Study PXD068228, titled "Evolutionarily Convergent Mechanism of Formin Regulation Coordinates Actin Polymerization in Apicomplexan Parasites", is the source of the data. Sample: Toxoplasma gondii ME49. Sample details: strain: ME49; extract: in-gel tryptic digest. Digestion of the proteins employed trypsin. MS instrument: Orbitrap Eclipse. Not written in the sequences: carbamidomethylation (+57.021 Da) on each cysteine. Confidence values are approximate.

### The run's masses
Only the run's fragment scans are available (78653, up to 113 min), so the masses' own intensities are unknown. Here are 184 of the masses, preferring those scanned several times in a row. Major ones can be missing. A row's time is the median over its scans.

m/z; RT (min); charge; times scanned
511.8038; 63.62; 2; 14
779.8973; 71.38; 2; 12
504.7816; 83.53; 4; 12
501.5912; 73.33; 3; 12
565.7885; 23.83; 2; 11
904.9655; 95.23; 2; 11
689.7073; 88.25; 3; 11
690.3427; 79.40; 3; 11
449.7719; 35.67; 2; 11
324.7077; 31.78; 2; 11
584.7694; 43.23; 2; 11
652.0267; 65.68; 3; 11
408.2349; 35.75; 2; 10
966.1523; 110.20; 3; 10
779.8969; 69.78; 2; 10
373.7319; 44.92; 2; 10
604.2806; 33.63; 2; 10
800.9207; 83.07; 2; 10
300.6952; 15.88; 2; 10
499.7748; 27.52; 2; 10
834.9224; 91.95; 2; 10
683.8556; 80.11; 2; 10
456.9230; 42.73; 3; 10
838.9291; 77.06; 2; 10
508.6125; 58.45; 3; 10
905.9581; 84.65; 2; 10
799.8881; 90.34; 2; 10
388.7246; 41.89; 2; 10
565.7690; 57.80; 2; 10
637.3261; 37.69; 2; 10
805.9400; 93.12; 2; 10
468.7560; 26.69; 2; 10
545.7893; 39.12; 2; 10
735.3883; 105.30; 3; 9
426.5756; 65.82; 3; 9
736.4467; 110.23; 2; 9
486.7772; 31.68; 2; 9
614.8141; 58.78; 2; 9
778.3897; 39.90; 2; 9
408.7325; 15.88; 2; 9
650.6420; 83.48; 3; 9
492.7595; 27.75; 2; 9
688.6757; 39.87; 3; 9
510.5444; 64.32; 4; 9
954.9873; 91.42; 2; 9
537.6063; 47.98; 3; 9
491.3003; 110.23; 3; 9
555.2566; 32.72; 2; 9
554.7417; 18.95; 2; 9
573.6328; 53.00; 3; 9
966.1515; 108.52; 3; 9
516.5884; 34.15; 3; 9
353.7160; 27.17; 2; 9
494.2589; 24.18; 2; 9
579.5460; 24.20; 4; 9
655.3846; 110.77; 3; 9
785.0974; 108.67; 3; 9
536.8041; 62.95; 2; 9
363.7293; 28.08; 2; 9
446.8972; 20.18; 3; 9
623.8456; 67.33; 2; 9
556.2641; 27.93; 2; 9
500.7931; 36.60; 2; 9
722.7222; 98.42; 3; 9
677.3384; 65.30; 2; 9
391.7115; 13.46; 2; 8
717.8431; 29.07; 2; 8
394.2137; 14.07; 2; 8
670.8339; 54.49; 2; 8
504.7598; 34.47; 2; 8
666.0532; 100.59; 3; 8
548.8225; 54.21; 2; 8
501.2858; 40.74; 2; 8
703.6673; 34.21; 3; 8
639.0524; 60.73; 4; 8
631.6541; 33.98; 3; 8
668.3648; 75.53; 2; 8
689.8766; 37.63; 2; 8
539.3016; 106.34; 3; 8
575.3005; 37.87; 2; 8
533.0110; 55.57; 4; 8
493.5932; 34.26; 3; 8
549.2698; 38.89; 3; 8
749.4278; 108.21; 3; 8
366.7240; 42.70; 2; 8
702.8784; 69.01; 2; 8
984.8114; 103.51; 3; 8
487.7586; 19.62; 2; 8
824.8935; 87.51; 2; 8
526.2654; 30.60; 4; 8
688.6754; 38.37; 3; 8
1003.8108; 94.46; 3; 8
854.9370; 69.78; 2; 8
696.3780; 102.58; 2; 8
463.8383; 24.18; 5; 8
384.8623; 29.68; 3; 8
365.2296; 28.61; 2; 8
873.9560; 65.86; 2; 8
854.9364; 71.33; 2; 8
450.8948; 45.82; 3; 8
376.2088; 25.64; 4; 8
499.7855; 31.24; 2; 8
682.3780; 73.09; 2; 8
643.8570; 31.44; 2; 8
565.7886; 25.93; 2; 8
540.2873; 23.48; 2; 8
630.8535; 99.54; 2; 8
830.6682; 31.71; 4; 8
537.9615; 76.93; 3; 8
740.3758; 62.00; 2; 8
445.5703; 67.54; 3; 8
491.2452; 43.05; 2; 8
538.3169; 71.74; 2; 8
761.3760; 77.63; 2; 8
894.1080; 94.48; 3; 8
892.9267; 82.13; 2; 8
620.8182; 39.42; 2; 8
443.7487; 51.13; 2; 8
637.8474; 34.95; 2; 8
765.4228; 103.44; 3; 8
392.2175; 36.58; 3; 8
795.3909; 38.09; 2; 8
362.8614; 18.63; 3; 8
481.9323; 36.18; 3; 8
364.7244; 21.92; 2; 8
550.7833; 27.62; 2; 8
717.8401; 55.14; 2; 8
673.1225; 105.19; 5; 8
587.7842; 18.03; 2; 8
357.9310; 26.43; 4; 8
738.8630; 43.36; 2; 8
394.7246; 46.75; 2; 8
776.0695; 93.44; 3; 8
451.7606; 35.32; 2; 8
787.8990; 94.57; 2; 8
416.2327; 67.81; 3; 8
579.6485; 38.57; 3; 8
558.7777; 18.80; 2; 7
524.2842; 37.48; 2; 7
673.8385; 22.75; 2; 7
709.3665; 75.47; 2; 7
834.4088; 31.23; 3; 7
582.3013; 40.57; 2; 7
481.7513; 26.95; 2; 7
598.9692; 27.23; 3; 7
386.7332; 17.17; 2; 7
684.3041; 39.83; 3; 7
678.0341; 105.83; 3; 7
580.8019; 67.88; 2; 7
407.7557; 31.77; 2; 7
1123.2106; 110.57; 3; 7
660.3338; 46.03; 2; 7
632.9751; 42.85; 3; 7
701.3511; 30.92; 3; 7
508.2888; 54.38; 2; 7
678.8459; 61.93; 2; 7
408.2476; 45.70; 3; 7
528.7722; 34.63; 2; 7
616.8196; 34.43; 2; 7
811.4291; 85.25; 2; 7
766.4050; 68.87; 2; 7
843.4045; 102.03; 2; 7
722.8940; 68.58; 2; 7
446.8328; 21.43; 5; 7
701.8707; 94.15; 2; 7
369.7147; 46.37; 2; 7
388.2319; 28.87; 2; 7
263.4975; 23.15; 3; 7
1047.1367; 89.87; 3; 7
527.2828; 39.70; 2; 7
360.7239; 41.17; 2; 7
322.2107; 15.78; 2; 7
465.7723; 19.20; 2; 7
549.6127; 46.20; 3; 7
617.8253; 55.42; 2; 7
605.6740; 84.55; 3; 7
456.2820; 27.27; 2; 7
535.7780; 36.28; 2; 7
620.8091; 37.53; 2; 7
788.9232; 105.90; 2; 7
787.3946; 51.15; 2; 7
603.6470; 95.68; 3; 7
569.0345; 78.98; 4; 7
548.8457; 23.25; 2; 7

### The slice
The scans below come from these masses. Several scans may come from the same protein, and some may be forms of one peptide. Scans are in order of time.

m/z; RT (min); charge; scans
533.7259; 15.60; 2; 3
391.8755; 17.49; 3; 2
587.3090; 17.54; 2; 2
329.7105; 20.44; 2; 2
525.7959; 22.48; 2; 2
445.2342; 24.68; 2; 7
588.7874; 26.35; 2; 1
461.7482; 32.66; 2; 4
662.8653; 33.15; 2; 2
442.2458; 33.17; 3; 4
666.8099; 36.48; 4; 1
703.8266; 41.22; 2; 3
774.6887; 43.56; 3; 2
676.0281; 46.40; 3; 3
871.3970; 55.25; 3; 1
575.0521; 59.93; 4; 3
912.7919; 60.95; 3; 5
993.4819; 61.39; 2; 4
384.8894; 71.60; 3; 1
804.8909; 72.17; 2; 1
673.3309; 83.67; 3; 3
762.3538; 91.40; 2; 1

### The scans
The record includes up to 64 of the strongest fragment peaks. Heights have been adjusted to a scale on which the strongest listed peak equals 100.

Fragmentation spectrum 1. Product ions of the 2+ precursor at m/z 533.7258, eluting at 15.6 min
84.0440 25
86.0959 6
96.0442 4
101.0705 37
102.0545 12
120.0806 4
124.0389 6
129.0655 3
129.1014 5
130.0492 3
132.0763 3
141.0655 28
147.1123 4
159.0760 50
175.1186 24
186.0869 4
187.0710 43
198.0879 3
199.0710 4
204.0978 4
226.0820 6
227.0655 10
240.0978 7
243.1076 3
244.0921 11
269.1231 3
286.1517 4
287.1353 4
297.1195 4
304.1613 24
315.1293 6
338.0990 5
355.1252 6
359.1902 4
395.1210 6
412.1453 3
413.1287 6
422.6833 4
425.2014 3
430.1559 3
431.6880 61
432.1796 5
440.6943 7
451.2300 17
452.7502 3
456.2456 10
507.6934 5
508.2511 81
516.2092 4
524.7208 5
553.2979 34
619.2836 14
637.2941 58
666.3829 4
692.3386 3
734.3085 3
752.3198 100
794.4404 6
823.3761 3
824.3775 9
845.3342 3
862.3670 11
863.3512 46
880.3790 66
Best hit: GEQDEGFER
How sure: firm
Ions assigned: 752.3198 y6, 508.2511 y4, 880.3790 y7, 431.6880 y7-H2O++, 637.2941 y5, 159.0760 a2, 863.3512 y7-NH3, 187.0710 b2, 101.0705 imm(Q), 84.0440 imm(E-H2O), 175.1186 y1, 304.1613 y2, 451.2300 y3, 619.2836 y5-H2O, 102.0545 imm(E), 244.0921 internal QD, 862.3670 y7-H2O, 440.6943 y7++, 315.1293 b3, 413.1287 b4-NH3, 432.1796 y7-NH3++, 524.7208 precursor-H2O++, 120.0806 imm(F), 297.1195 b3-H2O, 286.1517 y2-H2O, 287.1353 a3, 430.1559 b4, 734.3085 y6-H2O, 412.1453 b4-H2O

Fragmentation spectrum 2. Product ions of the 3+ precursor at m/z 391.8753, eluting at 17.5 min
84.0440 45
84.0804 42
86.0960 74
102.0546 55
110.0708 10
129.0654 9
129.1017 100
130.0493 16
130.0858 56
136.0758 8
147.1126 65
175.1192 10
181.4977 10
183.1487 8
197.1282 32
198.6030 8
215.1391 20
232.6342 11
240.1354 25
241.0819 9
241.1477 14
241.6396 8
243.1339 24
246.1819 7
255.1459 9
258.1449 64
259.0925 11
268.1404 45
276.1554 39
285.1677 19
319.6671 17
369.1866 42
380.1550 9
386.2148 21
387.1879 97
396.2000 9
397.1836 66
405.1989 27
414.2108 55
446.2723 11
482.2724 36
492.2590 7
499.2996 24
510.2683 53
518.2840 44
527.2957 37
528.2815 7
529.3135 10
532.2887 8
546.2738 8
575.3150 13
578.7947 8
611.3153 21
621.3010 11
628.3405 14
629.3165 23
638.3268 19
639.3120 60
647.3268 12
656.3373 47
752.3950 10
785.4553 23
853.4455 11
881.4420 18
Best hit: QRELEIEEK
How sure: firm
Ions assigned: 129.1017 y1-H2O, 387.1879 y3-H2O, 86.0960 imm(L/I), 397.1836 b3-NH3, 147.1126 y1, 258.1449 y2-H2O, 639.3120 b5-NH3, 130.0858 y1-NH3, 102.0546 imm(E), 414.2108 b3, 510.2683 b4-NH3, 656.3373 b5, 268.1404 b2-NH3, 84.0440 imm(E-H2O), 518.2840 y4, 84.0804 imm(K-NH3), 276.1554 y2, 527.2957 b4, 405.1989 y3, 499.2996 a4, 243.1339 internal EL, 629.3165 y5-H2O, 386.2148 a3, 215.1391 internal EL-CO, 285.1677 b2, 638.3268 b5-H2O, 881.4420 b7-NH3, 319.6671 b5-H2O++, 628.3405 a5, 647.3268 y5, 259.0925 internal EE, 752.3950 b6-NH3, 241.0819 internal EE-H2O, 396.2000 b3-H2O, 255.1459 b4-H2O++, 198.6030 b3-H2O++, 528.2815 internal RELE

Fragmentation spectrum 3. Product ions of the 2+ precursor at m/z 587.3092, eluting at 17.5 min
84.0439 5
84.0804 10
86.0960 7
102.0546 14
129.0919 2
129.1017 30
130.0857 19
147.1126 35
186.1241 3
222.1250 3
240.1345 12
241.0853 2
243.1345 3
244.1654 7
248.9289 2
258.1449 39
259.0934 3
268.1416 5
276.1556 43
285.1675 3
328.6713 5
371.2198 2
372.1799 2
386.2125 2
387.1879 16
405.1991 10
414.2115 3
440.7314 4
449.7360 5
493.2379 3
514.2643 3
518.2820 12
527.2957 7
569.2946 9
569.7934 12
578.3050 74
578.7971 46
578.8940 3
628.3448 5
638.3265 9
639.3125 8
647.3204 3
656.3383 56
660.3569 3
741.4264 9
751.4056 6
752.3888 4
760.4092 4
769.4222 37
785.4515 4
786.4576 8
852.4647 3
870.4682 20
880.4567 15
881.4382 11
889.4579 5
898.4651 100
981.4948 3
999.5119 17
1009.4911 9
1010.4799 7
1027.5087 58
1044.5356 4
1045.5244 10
The same neutral mass as scan 2, at another charge and at about the same time. Recurring here: that scan's b3, b4, b5, y1, y2, y3, y4 and y5.
Best hit: QRELEIEEK
How sure: firm
Ions assigned: 898.4651 b7, 578.3050 precursor-H2O++, 1027.5087 b8, 656.3383 b5, 578.7971 precursor-NH3++, 276.1556 y2, 258.1449 y2-H2O, 769.4222 b6, 147.1126 y1, 129.1017 y1-H2O, 870.4682 a7, 130.0857 y1-NH3, 999.5119 a8, 387.1879 y3-H2O, 880.4567 b7-H2O, 102.0546 imm(E), 518.2820 y4, 881.4382 b7-NH3, 405.1991 y3, 84.0804 imm(K-NH3), 1009.4911 b8-H2O, 741.4264 a6, 638.3265 b5-H2O, 639.3125 b5-NH3, 1010.4799 b8-NH3, 86.0960 imm(L/I), 527.2957 b4, 751.4056 b6-H2O, 628.3448 a5, 268.1416 b2-NH3, 889.4579 y7, 449.7360 b7++, 84.0439 imm(E-H2O), 328.6713 b5++, 440.7314 b7-H2O++, 752.3888 b6-NH3, 760.4092 y6, 514.2643 b8++, 243.1345 internal EL, 647.3204 y5, 414.2115 b3, 285.1675 b2, 259.0934 internal EE, 372.1799 internal ELE, 386.2125 a3

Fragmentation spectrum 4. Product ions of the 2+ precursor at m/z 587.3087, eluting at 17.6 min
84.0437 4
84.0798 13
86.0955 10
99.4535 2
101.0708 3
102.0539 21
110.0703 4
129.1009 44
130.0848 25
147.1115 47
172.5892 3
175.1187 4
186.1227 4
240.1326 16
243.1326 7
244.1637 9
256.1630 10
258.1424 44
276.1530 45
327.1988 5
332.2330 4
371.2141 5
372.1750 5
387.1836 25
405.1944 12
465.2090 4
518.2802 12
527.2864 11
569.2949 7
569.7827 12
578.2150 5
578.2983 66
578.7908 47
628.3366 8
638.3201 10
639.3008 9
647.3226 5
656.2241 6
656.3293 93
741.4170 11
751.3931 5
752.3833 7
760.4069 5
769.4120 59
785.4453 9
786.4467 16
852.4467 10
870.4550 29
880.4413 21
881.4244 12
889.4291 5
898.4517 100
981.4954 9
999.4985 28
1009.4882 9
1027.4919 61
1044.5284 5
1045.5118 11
The same precursor as scan 3 and at about the same time. Shared peaks include that scan's b7, b8, y1, y2, y3, y4, y5 and y6.
Best hit: QRELEIEEK
How sure: firm
Ions assigned: 898.4517 b7, 656.3293 b5, 578.2983 precursor-H2O++, 1027.4919 b8, 769.4120 b6, 578.7908 precursor-NH3++, 147.1115 y1, 276.1530 y2, 129.1009 y1-H2O, 258.1424 y2-H2O, 870.4550 a7, 999.4985 a8, 130.0848 y1-NH3, 387.1836 y3-H2O, 102.0539 imm(E), 880.4413 b7-H2O, 84.0798 imm(K-NH3), 405.1944 y3, 518.2802 y4, 881.4244 b7-NH3, 527.2864 b4, 741.4170 a6, 638.3201 b5-H2O, 86.0955 imm(L/I), 639.3008 b5-NH3, 1009.4882 b8-H2O, 628.3366 a5, 243.1326 internal EL, 752.3833 b6-NH3, 751.3931 b6-H2O, 760.4069 y6, 889.4291 y7, 372.1750 internal ELE, 647.3226 y5, 84.0437 imm(E-H2O), 101.0708 a1

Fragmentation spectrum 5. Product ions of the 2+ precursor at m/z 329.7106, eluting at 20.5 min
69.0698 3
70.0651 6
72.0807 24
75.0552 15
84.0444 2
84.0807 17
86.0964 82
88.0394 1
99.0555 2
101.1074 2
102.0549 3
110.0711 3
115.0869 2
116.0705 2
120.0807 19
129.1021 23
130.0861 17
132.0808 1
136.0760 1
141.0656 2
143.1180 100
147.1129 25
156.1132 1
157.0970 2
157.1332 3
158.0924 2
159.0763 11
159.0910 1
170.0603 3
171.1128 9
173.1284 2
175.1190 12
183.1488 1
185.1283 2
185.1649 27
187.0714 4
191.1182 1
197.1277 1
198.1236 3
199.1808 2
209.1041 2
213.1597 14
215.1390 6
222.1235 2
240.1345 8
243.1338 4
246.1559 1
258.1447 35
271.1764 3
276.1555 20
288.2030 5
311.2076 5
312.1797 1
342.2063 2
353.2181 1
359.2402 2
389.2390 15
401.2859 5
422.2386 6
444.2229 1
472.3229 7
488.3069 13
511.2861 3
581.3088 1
Best hit: no reliable match

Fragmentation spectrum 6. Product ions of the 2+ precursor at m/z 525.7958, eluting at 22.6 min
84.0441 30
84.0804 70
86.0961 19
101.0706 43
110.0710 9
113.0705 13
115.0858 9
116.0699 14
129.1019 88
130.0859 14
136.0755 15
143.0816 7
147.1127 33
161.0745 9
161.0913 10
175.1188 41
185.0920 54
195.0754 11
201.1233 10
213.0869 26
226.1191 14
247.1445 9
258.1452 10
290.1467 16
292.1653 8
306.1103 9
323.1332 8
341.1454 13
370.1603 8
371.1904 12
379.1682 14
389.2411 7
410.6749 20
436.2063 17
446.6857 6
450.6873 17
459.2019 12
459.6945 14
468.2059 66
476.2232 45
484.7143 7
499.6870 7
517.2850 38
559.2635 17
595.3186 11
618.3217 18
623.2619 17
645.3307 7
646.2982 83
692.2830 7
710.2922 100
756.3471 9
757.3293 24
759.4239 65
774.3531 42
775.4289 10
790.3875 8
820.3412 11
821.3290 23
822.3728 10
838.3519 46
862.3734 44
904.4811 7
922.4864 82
Best hit: KYLEQLEK
How sure: firm
Ions assigned: 129.1019 y1-H2O, 922.4864 y7, 84.0804 imm(K-NH3), 759.4239 y6, 101.0706 imm(Q), 517.2850 precursor-NH3++, 147.1127 y1, 84.0441 imm(E-H2O), 86.0961 imm(L/I), 136.0755 imm(Y), 130.0859 y1-NH3, 371.1904 internal LEQ, 258.1452 y2-H2O, 775.4289 b6, 292.1653 b2, 904.4811 b7, 389.2411 y3
Another precursor seems to contribute: DPQSM[Oxidation]WDR, 2+, precursor 525.72. Ions: 175.1188 y1, 213.0869 b2, 290.1467 y2, 341.1454 b3, 476.2232 y3, 623.2619 y4, 710.2922 y5, 838.3519 y6

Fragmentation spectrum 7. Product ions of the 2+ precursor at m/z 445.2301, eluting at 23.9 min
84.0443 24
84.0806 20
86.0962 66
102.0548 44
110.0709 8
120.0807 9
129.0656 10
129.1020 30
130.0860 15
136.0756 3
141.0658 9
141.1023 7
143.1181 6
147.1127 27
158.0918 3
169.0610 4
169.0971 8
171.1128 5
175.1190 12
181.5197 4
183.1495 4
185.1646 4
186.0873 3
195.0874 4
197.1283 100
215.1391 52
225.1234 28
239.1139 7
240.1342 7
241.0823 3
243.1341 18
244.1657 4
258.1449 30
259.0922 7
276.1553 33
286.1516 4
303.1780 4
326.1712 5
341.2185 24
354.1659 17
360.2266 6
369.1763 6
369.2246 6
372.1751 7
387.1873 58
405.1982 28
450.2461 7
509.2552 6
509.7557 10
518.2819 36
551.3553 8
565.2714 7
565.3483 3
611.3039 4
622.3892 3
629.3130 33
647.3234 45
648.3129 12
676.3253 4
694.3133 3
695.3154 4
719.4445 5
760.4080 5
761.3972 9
Against scan 4, this peptide measures about 284.16 Da lighter. Recurring here: that scan's y1, y2, y3, y4, y5 and y6. Shifted by that mass: scan 4's b4 to 243.1341 (b2 here), b5 to 372.1751 (b3 here).
Best hit: ELEIEEK
How sure: firm
Ions assigned: 86.0962 imm(L/I), 387.1873 y3-H2O, 215.1391 a2, 647.3234 y5, 102.0548 a1, 518.2819 y4, 629.3130 y5-H2O, 276.1553 y2, 129.1020 y1-H2O, 258.1449 y2-H2O, 225.1234 b2-H2O, 405.1982 y3, 147.1127 y1, 84.0443 imm(E-H2O), 84.0806 imm(K-NH3), 243.1341 b2, 354.1659 b3-H2O, 130.0860 y1-NH3, 372.1751 b3, 259.0922 internal EE, 760.4080 y6, 241.0823 internal EE-H2O
Another precursor seems to contribute: VAPAPIPPK, 2+, precursor 445.28. Ions: 171.1128 b2, 244.1657 y2, 341.2185 y3, 551.3553 y5, 622.3892 y6, 719.4445 y7

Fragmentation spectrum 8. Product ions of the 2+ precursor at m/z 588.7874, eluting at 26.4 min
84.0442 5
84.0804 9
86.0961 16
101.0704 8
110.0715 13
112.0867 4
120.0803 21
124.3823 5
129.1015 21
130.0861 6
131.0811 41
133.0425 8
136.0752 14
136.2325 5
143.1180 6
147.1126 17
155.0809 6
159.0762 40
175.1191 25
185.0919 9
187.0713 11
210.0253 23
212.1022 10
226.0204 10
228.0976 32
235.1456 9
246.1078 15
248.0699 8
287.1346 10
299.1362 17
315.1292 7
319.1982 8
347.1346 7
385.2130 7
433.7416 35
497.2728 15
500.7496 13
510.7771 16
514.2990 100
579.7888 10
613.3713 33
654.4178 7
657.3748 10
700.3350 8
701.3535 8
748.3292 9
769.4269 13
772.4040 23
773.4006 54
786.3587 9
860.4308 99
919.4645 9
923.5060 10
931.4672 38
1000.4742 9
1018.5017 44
Best hit: SASASCVPLER
How sure: firm
Ions assigned: 514.2990 y4, 860.4308 y7, 773.4006 y6, 1018.5017 y9, 131.0811 a2, 159.0762 b2, 931.4672 y8, 613.3713 y5, 228.0976 b3-H2O, 175.1191 y1, 299.1362 b4-H2O, 86.0961 imm(L/I), 497.2728 y4-NH3, 246.1078 b3, 500.7496 y9-H2O++, 287.1346 y2-NH3, 579.7888 precursor-H2O++, 248.0699 internal SC, 133.0425 imm(C(cam)), 84.0442 imm(E-H2O), 112.0867 imm(R-NH3)

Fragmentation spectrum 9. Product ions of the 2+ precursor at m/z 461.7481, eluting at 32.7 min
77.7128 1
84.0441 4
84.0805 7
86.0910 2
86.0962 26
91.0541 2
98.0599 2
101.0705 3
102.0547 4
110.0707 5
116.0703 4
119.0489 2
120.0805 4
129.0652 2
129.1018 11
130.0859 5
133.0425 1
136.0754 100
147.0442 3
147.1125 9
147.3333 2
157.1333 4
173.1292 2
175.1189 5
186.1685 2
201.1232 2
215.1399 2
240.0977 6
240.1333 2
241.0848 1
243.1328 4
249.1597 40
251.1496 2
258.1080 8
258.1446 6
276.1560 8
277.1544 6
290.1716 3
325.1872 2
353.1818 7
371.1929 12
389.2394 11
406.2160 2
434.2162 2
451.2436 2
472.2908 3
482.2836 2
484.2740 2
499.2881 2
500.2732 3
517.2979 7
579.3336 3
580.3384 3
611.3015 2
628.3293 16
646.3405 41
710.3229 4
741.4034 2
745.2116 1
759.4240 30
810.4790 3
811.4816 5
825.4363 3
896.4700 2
Relative to scan 6, this peptide measures about 128.10 Da lighter. Shared peaks include that scan's y1, y3 and y6.
Best hit: YLEQLEK
How sure: firm
Ions assigned: 136.0754 imm(Y), 646.3405 y5, 249.1597 a2, 759.4240 y6, 86.0962 imm(L/I), 628.3293 y5-H2O, 371.1929 internal LEQ, 129.1018 y1-H2O, 389.2394 y3, 147.1125 y1, 276.1560 y2, 258.1080 internal EQ, 517.2979 y4, 353.1818 internal LEQ-H2O, 84.0805 imm(K-NH3), 258.1446 y2-H2O, 240.0977 internal EQ-H2O, 277.1544 b2, 130.0859 y1-NH3, 84.0441 imm(E-H2O), 243.1328 internal LE, 102.0547 imm(E), 500.2732 y4-NH3, 101.0705 imm(Q), 484.2740 internal LEQL, 215.1399 internal LE-CO, 499.2881 y4-H2O

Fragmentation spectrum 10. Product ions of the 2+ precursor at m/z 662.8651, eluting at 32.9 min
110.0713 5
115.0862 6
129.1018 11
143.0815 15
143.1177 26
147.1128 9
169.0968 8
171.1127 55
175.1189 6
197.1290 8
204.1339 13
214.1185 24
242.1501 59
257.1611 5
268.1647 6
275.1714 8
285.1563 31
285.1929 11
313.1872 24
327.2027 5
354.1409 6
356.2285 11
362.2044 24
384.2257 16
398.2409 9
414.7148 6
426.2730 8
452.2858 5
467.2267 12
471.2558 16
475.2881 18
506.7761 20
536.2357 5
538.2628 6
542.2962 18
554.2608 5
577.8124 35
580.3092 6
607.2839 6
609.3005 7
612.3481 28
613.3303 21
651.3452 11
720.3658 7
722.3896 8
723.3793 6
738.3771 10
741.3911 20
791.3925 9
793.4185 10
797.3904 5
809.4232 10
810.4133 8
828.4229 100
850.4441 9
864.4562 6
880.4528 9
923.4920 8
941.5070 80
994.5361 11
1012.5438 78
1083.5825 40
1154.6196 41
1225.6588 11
Best hit: VAAAALSEHLSAGK
How sure: firm
Ions assigned: 828.4229 y8, 941.5070 y9, 1012.5438 y10, 242.1501 b3, 171.1127 b2, 1154.6196 y12, 1083.5825 y11, 577.8124 y12++, 285.1563 internal AAAA, 612.3481 y6, 143.1177 a2, 214.1185 internal AAA, 362.2044 y4, 313.1872 b4, 613.3303 y13++, 506.7761 y10++, 741.3911 y7, 542.2962 y11++, 475.2881 y5, 384.2257 b5, 471.2558 y9++, 143.0815 internal AA, 204.1339 y2, 467.2267 internal LSEH, 285.1929 a4, 129.1018 y1-H2O, 356.2285 a5, 994.5361 y10-H2O, 1225.6588 y13, 147.1128 y1, 850.4441 b9, 275.1714 y3, 923.4920 y9-H2O, 810.4133 y8-H2O, 414.7148 y8++, 723.3793 y7-H2O, 115.0862 internal AA-CO, 354.1409 internal SEH, 110.0713 imm(H), 257.1611 y3-H2O, 327.2027 internal AAAL

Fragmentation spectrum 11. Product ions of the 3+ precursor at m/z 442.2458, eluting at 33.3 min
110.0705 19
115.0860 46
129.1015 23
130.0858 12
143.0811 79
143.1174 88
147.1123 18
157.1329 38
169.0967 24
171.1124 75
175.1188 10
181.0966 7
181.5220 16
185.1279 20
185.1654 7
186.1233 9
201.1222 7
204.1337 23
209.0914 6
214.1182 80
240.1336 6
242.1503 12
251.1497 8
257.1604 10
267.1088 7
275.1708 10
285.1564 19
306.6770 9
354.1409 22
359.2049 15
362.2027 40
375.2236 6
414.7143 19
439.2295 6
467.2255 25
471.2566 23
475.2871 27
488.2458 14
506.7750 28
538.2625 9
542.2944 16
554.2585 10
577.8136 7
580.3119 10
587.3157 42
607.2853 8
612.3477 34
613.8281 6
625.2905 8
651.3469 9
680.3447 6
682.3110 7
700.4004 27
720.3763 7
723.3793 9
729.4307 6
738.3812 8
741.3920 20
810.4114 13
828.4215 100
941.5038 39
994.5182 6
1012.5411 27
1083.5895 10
Same neutral mass as scan 10, in a different charge state and at about the same time. The peaks in common include scan 10's y8++, y9, y9++, y10, y10++, y11, y11++ and y12++.
Best hit: VAAAALSEHLSAGK
How sure: firm
Ions assigned: 828.4215 y8, 143.1174 a2, 214.1182 internal AAA, 143.0811 internal AA, 171.1124 b2, 115.0860 internal AA-CO, 362.2027 y4, 941.5038 y9, 157.1329 internal AL-CO, 612.3477 y6, 506.7750 y10++, 475.2871 y5, 1012.5411 y10, 467.2255 internal LSEH, 204.1337 y2, 471.2566 y9++, 129.1015 y1-H2O, 354.1409 internal SEH, 741.3920 y7, 185.1279 internal AL, 414.7143 y8++, 110.0705 imm(H), 285.1564 internal AAAA, 147.1123 y1, 542.2944 y11++, 810.4114 y8-H2O, 242.1503 b3, 130.0858 y1-NH3, 257.1604 y3-H2O, 1083.5895 y11, 275.1708 y3, 186.1233 y2-H2O, 306.6770 y6++, 723.3793 y7-H2O, 251.1497 internal HL, 577.8136 y12++, 201.1222 internal LS, 267.1088 internal EH

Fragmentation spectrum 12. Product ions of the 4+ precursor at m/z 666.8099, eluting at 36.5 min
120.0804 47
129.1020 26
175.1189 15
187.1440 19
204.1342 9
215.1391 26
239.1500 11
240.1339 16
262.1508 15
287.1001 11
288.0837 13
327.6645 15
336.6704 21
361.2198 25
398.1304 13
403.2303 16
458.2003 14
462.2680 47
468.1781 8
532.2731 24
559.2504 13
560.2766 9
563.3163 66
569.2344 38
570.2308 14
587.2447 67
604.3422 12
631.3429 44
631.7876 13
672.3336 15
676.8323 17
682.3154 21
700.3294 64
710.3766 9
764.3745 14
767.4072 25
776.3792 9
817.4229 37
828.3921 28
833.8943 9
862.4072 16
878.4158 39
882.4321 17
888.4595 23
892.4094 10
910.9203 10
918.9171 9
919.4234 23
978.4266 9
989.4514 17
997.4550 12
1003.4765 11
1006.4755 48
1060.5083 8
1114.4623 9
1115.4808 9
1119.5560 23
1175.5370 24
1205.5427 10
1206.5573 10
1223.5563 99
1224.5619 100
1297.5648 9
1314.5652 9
Best hit: EGRDEIQNGDAQKPEDDGFTTVSR
How sure: firm
Ions assigned: 1224.5619 y11 isotope, 1223.5563 y11, 587.2447 b5, 563.3163 y5, 700.3294 b6, 462.2680 y4, 120.0804 imm(F), 569.2344 b5-H2O, 828.3921 b7, 361.2198 y3, 767.4072 y7, 682.3154 b6-H2O, 882.4321 y8, 672.3336 a6, 262.1508 y2, 175.1189 y1, 458.2003 b4, 559.2504 a5, 288.0837 internal DDG, 997.4550 y9, 287.1001 internal NGD, 1205.5427 y11-H2O, 710.3766 y6, 918.9171 y17++

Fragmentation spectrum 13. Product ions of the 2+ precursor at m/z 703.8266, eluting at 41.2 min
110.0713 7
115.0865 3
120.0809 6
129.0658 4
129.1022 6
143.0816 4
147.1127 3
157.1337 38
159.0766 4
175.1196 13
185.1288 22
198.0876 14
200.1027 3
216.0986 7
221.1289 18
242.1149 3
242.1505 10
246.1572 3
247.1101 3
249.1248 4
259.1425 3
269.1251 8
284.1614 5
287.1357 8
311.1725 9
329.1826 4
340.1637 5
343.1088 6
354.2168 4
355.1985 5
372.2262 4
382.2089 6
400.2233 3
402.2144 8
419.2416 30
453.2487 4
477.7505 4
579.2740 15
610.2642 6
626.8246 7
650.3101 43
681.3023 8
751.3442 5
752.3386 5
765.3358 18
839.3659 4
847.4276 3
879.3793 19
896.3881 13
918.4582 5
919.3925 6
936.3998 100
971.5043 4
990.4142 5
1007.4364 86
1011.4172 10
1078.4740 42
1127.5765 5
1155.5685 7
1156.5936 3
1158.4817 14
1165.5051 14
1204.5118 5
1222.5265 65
Best hit: ALGSAAGNDACPFR
How sure: firm
Ions assigned: 936.3998 y8, 1007.4364 y9, 1222.5265 y12, 650.3101 y5, 1078.4740 y10, 157.1337 a2, 419.2416 y3, 185.1288 b2, 879.3793 y7, 765.3358 y6, 579.2740 y4, 1165.5051 y11, 198.0876 internal GSA-H2O, 175.1196 y1, 242.1505 b3, 311.1725 b4-H2O, 287.1357 internal GSAA, 402.2144 y3-NH3, 216.0986 internal GSA, 382.2089 b5-H2O, 120.0809 imm(F), 1204.5118 y12-H2O, 990.4142 y9-NH3, 329.1826 b4, 453.2487 b6-H2O, 143.0816 internal AA, 129.0658 internal AG, 372.2262 a5, 159.0766 internal SA, 115.0865 internal AA-CO, 400.2233 b5, 200.1027 internal AAG

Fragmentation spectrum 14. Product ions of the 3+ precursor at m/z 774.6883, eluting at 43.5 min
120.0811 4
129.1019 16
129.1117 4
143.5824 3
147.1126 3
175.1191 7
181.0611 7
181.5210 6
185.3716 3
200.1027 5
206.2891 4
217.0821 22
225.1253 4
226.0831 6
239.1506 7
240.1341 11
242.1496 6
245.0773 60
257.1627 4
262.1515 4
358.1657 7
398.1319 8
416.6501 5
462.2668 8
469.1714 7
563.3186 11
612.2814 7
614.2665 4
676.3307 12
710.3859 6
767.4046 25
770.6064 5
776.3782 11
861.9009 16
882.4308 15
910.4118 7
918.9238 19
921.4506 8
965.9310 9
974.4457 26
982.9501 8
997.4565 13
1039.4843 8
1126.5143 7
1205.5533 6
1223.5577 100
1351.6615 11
Relative to scan 12, this peptide measures about 342.17 Da lighter. The peaks in common include scan 12's y4, y5, y6, y7, y8, y9, y11 and y17++. Moved by the same mass: scan 12's b5 to 245.0773 (b2 here), b6 to 358.1657 (b3 here).
Best hit: DEIQNGDAQKPEDDGFTTVSR
How sure: firm
Ions assigned: 1223.5577 y11, 245.0773 b2, 974.4457 y18-NH3++, 767.4046 y7, 217.0821 a2, 918.9238 y17++, 861.9009 y16++, 882.4308 y8, 997.4565 y9, 676.3307 y12++, 1351.6615 y12, 563.3186 y5, 982.9501 y18++, 462.2668 y4, 1039.4843 y19++, 358.1657 b3, 175.1191 y1, 612.2814 y11++, 1126.5143 y10, 910.4118 y17-NH3++, 242.1496 internal IQ, 1205.5533 y11-H2O, 710.3859 y6, 200.1027 internal AQ, 262.1515 y2, 257.1627 internal QK, 120.0811 imm(F)

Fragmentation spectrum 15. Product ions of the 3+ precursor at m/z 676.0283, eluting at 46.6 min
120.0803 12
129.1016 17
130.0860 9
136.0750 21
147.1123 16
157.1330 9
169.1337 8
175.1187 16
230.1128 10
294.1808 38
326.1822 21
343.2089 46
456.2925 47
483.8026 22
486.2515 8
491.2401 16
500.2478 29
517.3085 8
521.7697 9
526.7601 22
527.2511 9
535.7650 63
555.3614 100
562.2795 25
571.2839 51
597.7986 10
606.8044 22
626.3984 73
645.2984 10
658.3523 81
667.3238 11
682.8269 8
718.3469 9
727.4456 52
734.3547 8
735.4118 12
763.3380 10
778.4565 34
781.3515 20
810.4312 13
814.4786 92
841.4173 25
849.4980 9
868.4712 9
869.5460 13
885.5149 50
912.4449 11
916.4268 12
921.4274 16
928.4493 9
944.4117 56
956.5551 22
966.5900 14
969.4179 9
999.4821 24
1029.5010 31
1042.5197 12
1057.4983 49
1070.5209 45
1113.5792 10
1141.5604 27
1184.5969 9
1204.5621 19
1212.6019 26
Best hit: GTDSQRPVSAAAASTAVLPAR
How sure: firm
Ions assigned: 555.3614 y5, 814.4786 y8, 626.3984 y6, 535.7650 b11++, 727.4456 y7, 571.2839 b12++, 885.5149 y9, 456.2925 y4, 343.2089 y3, 1070.5209 b11, 500.2478 b10++, 1141.5604 b12, 1212.6019 b13, 562.2795 b12-H2O++, 841.4173 b8, 999.4821 b10, 606.8044 b13++, 526.7601 b11-H2O++, 956.5551 y10, 326.1822 y3-NH3, 175.1187 y1, 491.2401 b10-H2O++, 645.2984 b6, 230.1128 internal SAA, 597.7986 b13-H2O++, 928.4493 b9, 1184.5969 a13, 527.2511 b11-NH3++, 868.4712 y18-NH3++
Another precursor seems to contribute: RAESYSSYIFK, 2+, precursor 675.84. Ions: 147.1123 y1, 294.1808 y2, 781.3515 b7, 944.4117 b8, 1057.4983 b9, 1204.5621 b10

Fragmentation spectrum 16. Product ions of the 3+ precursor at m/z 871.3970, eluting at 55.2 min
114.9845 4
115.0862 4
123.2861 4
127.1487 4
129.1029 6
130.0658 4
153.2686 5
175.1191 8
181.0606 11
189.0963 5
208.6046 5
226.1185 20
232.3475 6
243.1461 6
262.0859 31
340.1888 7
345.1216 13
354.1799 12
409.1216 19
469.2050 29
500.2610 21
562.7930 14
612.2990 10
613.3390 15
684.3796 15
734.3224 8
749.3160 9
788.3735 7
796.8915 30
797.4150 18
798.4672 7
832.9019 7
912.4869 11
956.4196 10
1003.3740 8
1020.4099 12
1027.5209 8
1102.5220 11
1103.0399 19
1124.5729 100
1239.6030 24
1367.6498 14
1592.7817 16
Best hit: NM[Oxidation]M[Oxidation]PEISNAPQQDPDDLALSTHR
How sure: firm
Ions assigned: 1124.5729 y10, 262.0859 b2, 796.8915 y14++, 469.2050 internal PQQD, 1239.6030 y11, 500.2610 y4, 226.1185 internal PQ, 409.1216 b3, 1592.7817 y14, 613.3390 y5, 684.3796 y6, 562.7930 y10++, 1367.6498 y12, 345.1216 b3-CH4SO, 354.1799 internal PQQ, 1020.4099 b9, 912.4869 y8, 1102.5220 y20++, 956.4196 b9-CH4SO, 612.2990 internal PEISNA, 175.1191 y1, 1003.3740 b9-NH3, 1027.5209 y9, 340.1888 internal PEI, 788.3735 y14-NH3++

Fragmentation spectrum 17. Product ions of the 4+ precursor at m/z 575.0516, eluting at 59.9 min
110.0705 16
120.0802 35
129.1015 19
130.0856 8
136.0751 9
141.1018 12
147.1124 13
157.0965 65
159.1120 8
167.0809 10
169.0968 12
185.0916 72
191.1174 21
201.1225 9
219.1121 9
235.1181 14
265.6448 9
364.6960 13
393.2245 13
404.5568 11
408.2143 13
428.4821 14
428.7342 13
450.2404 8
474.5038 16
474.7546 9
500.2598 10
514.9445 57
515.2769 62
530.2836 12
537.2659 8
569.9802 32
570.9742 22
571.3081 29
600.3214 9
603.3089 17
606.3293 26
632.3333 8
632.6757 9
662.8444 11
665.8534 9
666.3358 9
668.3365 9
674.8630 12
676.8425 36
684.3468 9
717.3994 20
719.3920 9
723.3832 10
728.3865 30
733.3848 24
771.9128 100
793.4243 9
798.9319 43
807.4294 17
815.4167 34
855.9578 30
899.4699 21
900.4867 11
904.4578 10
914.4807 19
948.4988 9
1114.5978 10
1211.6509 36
Best hit: FAPSPSPAPPHPSLVSPTHAFR
How sure: firm
Ions assigned: 771.9128 y14++, 185.0916 internal PS, 157.0965 internal PS-CO, 515.2769 y14+++ isotope, 514.9445 y14+++, 1211.6509 y11, 120.0802 imm(F), 815.4167 y7, 855.9578 y16++, 728.3865 y6, 571.3081 y16+++ isotope, 606.3293 y11++, 570.9742 y16+++, 899.4699 y17++, 191.1174 a2, 914.4807 y8, 807.4294 y15++, 110.0705 imm(H), 235.1181 internal PH, 393.2245 y3, 408.2143 y7++, 364.6960 y6++, 169.0968 internal AP, 530.2836 y4, 141.1018 internal AP-CO, 674.8630 y12++, 404.5568 y11+++, 723.3832 y13++, 500.2598 internal PAPPH, 1114.5978 y10, 167.0809 internal PS-H2O, 219.1121 b2, 201.1225 internal SL, 665.8534 y12-H2O++, 265.6448 y4++, 632.3333 y18+++, 537.2659 internal PSPSPA, 450.2404 y12+++

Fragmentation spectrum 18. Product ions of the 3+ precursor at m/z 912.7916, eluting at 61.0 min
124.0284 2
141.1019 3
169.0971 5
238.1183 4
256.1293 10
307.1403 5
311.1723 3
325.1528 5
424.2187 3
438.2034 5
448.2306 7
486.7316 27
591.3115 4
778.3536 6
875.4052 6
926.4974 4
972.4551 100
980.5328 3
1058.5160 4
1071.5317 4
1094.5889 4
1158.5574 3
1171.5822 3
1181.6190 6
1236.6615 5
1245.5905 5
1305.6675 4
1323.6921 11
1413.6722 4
Best hit: AAPASPQKVEGSISPASSVPPSAGDSWR
How sure: good
Ions assigned: 972.4551 y9, 486.7316 y9++, 1323.6921 b14, 256.1293 internal PAS, 448.2306 y3, 875.4052 y8, 778.3536 y7, 169.0971 internal AP, 1245.5905 y12, 438.2034 y8++, 1236.6615 b13, 1413.6722 y14, 1071.5317 y10, 238.1183 internal PAS-H2O, 1158.5574 y11, 141.1019 internal AP-CO, 311.1723 b4

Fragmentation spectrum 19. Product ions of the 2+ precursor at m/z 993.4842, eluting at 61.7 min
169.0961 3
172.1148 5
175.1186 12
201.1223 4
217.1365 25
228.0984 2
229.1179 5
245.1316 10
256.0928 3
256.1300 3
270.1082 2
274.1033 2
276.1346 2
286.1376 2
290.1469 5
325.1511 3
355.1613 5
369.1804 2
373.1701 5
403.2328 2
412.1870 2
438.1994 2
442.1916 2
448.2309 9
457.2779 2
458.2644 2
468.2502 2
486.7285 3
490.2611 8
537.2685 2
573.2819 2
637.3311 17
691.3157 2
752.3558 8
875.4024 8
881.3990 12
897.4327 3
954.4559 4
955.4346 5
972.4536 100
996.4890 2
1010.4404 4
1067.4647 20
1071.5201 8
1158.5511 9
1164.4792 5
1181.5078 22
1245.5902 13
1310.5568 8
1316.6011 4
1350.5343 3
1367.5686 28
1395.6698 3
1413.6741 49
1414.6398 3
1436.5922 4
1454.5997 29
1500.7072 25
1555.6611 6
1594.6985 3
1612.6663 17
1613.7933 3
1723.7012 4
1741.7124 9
Compared with scan 18, this peptide measures about 750.40 Da lighter. Recurring here: that scan's y3, y8, y9, y10, y11, y12 and y14. Moved by the same mass: scan 18's b14 to 573.2819 (b6 here).
Best hit: VEGSISPASSVPPSAGDSWR
How sure: firm
Ions assigned: 972.4536 y9, 1413.6741 y14, 1500.7072 y15, 1245.5902 y12, 175.1186 y1, 1158.5511 y11, 448.2309 y3, 1071.5201 y10, 875.4024 y8, 955.4346 y9-NH3, 355.1613 b4-H2O, 373.1701 b4, 229.1179 b2, 201.1223 a2, 1613.7933 y16, 1395.6698 y14-H2O, 256.1300 internal SPA, 897.4327 b10-H2O, 256.0928 internal EGS-H2O, 169.0961 internal PA, 468.2502 b5-H2O, 996.4890 b11-H2O, 691.3157 y6, 274.1033 internal EGS, 286.1376 b3, 573.2819 b6
Another precursor seems to contribute: MLEGTSGENGEEDFSIDR, 2+, precursor 993.42. Ions: 245.1316 b2, 290.1469 y2, 490.2611 y4, 637.3311 y5, 752.3558 y6, 881.3990 y7, 1010.4404 y8, 1067.4647 y9, 1181.5078 y10, 1367.5686 y12, 1454.5997 y13, 1612.6663 y15, 1741.7124 y16

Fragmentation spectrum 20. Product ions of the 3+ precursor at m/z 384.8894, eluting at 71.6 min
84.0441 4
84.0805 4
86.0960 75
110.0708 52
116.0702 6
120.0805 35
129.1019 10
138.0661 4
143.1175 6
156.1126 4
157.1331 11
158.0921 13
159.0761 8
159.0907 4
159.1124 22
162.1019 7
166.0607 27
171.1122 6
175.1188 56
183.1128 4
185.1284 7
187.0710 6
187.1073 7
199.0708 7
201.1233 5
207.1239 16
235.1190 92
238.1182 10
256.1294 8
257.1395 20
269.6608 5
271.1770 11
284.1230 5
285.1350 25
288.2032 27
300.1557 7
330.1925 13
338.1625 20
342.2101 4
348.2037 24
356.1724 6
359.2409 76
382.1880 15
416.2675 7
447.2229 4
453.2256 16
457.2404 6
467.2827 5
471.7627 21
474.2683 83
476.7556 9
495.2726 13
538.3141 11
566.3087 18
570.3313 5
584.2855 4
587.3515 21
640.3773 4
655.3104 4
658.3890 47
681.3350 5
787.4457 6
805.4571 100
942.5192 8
Best hit: LPHFALDALR
How sure: firm
Ions assigned: 805.4571 y7, 235.1190 internal PH, 474.2683 y4, 359.2409 y3, 86.0960 imm(L/I), 175.1188 y1, 110.0708 imm(H), 658.3890 y6, 120.0805 imm(F), 288.2032 y2, 285.1350 internal HF, 348.2037 b3, 471.7627 y8++, 587.3515 y5, 257.1395 internal HF-CO, 566.3087 b5, 453.2256 internal PHFA, 207.1239 internal PH-CO, 382.1880 internal PHF, 330.1925 b3-H2O, 158.0921 y1-NH3, 495.2726 b4, 538.3141 a5, 271.1770 y2-NH3, 157.1331 internal AL-CO, 942.5192 y8, 159.0761 internal DA-CO, 300.1557 internal ALD, 185.1284 internal AL, 457.2404 y4-NH3, 787.4457 y7-H2O, 356.1724 internal HFA, 187.0710 internal DA, 681.3350 internal PHFALD, 570.3313 y5-NH3, 342.2101 y3-NH3, 640.3773 y6-H2O, 447.2229 internal FALD

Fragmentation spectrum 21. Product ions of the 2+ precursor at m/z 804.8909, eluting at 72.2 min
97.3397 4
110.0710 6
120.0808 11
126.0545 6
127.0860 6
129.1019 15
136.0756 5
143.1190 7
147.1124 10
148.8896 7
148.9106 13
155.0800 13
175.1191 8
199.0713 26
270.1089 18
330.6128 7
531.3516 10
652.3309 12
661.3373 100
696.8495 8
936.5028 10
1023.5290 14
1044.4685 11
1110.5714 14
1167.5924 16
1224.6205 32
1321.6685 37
Best hit: DTAPGGSSEEFSLALK
How sure: firm
Ions assigned: 661.3373 y13++, 1321.6685 y13, 1224.6205 y12, 199.0713 b2-H2O, 270.1089 b3-H2O, 1167.5924 y11, 129.1019 y1-H2O, 1110.5714 y10, 1023.5290 y9, 155.0800 internal PG, 652.3309 y13-H2O++, 120.0808 imm(F), 936.5028 y8, 147.1124 y1, 531.3516 y5, 696.8495 y14++, 127.0860 internal PG-CO

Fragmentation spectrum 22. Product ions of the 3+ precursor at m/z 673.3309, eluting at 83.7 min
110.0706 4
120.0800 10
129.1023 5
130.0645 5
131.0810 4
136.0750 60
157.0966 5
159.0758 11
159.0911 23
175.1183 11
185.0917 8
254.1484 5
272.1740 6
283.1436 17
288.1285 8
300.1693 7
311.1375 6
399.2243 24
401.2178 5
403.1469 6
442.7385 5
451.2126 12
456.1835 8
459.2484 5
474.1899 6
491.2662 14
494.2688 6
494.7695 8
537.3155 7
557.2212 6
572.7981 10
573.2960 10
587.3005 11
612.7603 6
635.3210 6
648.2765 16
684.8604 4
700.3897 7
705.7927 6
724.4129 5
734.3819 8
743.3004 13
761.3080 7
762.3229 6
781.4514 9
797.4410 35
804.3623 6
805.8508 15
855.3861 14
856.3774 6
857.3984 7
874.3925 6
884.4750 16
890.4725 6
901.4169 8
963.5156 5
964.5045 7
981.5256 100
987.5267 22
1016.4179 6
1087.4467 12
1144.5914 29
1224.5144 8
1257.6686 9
Best hit: TGEDATWIYPSPLQFHR
How sure: firm
Ions assigned: 981.5256 y8, 136.0750 imm(Y), 797.4410 y6, 1144.5914 y9, 399.2243 y6++, 159.0911 imm(W), 884.4750 y7, 491.2662 y8++, 743.3004 b7-H2O, 175.1183 y1, 587.3005 y4, 159.0758 b2, 573.2960 y9++ isotope, 572.7981 y9++, 120.0800 imm(F), 1257.6686 y10, 185.0917 internal PS, 761.3080 b7, 964.5045 y8-NH3, 300.1693 internal WI, 700.3897 y5, 557.2212 b6-H2O, 856.3774 b8-H2O, 403.1469 b4, 474.1899 b5, 874.3925 b8, 272.1740 internal WI-CO, 442.7385 y7++, 401.2178 internal TWI, 157.0966 internal PS-CO, 459.2484 y3, 963.5156 y8-H2O, 131.0810 a2, 110.0706 imm(H)

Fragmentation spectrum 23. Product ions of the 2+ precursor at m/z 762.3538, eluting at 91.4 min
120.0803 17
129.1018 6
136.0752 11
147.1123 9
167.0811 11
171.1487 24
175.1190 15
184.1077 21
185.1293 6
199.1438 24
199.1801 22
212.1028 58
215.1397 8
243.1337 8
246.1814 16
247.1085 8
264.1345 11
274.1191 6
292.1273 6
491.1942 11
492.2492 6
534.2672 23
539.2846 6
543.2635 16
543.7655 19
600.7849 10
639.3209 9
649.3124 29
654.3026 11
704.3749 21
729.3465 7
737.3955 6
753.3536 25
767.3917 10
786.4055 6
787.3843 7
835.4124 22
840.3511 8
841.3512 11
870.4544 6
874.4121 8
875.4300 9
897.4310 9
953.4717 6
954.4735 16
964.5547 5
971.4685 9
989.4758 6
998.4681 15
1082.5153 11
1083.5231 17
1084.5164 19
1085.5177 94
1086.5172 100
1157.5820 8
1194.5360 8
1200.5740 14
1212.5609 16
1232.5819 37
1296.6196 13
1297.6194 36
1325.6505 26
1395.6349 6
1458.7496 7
Best hit: QYFSYMGLPFDR
How sure: firm
Ions assigned: 1086.5172 y9 isotope, 1085.5177 y9, 1232.5819 y10, 753.3536 precursor-H2O++, 534.2672 y4, 835.4124 y7, 704.3749 y6, 543.7655 y9++ isotope, 120.0803 imm(F), 543.2635 y9++, 998.4681 y8, 175.1190 y1, 136.0752 imm(Y), 264.1345 a2, 274.1191 b2-H2O, 1395.6349 y11, 292.1273 b2
Another precursor seems to contribute: VVLEEWLDTYAGK, 2+, precursor 761.89. Ions: 147.1123 y1, 199.1438 b2, 539.2846 y5, 767.3917 y7, 953.4717 y8, 1082.5153 y9

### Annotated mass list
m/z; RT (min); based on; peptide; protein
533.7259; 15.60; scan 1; GEQDEGFER; Eukaryotic initiation factor-3 subunit 10, putative (S8GP08)
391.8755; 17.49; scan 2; QRELEIEEK; Eukaryotic initiation factor-3 subunit 10, putative (S8GP08)
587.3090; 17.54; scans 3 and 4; QRELEIEEK; Eukaryotic initiation factor-3 subunit 10, putative (S8GP08)
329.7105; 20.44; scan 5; not assigned; -
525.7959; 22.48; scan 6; KYLEQLEK; Eukaryotic initiation factor-3 subunit 10, putative (S8GP08)
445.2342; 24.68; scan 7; ELEIEEK; Eukaryotic initiation factor-3 subunit 10, putative (S8GP08)
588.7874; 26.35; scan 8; SASASCVPLER; Uncharacterized protein (S8EVA0)
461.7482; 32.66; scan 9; YLEQLEK; Eukaryotic initiation factor-3 subunit 10, putative (S8GP08)
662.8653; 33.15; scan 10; VAAAALSEHLSAGK; Eukaryotic initiation factor-3 subunit 10, putative (S8GP08)
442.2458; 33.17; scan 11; VAAAALSEHLSAGK; Eukaryotic initiation factor-3 subunit 10, putative (S8GP08)
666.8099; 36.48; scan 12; EGRDEIQNGDAQKPEDDGFTTVSR; Eukaryotic initiation factor-3 subunit 10, putative (S8GP08)
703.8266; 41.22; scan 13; ALGSAAGNDACPFR; Holocytochrome c-type synthase (A0A125YRJ4)
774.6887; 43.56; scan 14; DEIQNGDAQKPEDDGFTTVSR; Eukaryotic initiation factor-3 subunit 10, putative (S8GP08)
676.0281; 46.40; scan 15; GTDSQRPVSAAAASTAVLPAR; Holocytochrome c-type synthase (A0A125YRJ4)
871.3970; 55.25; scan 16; NM[Oxidation]M[Oxidation]PEISNAPQQDPDDLALSTHR; Holocytochrome c-type synthase (A0A125YRJ4)
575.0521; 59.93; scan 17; FAPSPSPAPPHPSLVSPTHAFR; Holocytochrome c-type synthase (A0A125YRJ4)
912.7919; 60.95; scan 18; AAPASPQKVEGSISPASSVPPSAGDSWR; Eukaryotic initiation factor-3 subunit 10, putative (S8GP08)
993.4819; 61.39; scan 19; VEGSISPASSVPPSAGDSWR; Eukaryotic initiation factor-3 subunit 10, putative (S8GP08)
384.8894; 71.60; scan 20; LPHFALDALR; Uncharacterized protein (S8EVA0)
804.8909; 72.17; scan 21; DTAPGGSSEEFSLALK; Uncharacterized protein (S8EVA0)
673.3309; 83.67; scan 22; TGEDATWIYPSPLQFHR; Holocytochrome c-type synthase (A0A125YRJ4)
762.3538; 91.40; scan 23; QYFSYMGLPFDR; Holocytochrome c-type synthase (A0A125YRJ4)

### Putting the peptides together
- Scans 1, 2, 3, 4, 6, 7, 9, 10, 11, 12, 14, 18 and 19: 10 peptides of Eukaryotic initiation factor-3 subunit 10, putative (TGME49_201680, S8GP08). These scans cover residues 860-867, 888-896, 914-941, 961-969 and 992-1029 of its 1033 residues.
- Scans 8, 20 and 21: 3 peptides of Uncharacterized protein (TGME49_228460, S8EVA0). These scans cover residues 370-380, 474-489 and 743-752 of its 1191 residues.
- Scans 13, 15, 16, 17, 22 and 23: 6 peptides of Holocytochrome c-type synthase (TGME49_293390, A0A125YRJ4). These scans cover residues 116-172, 217-239, 247-263 and 330-341 of its 399 residues.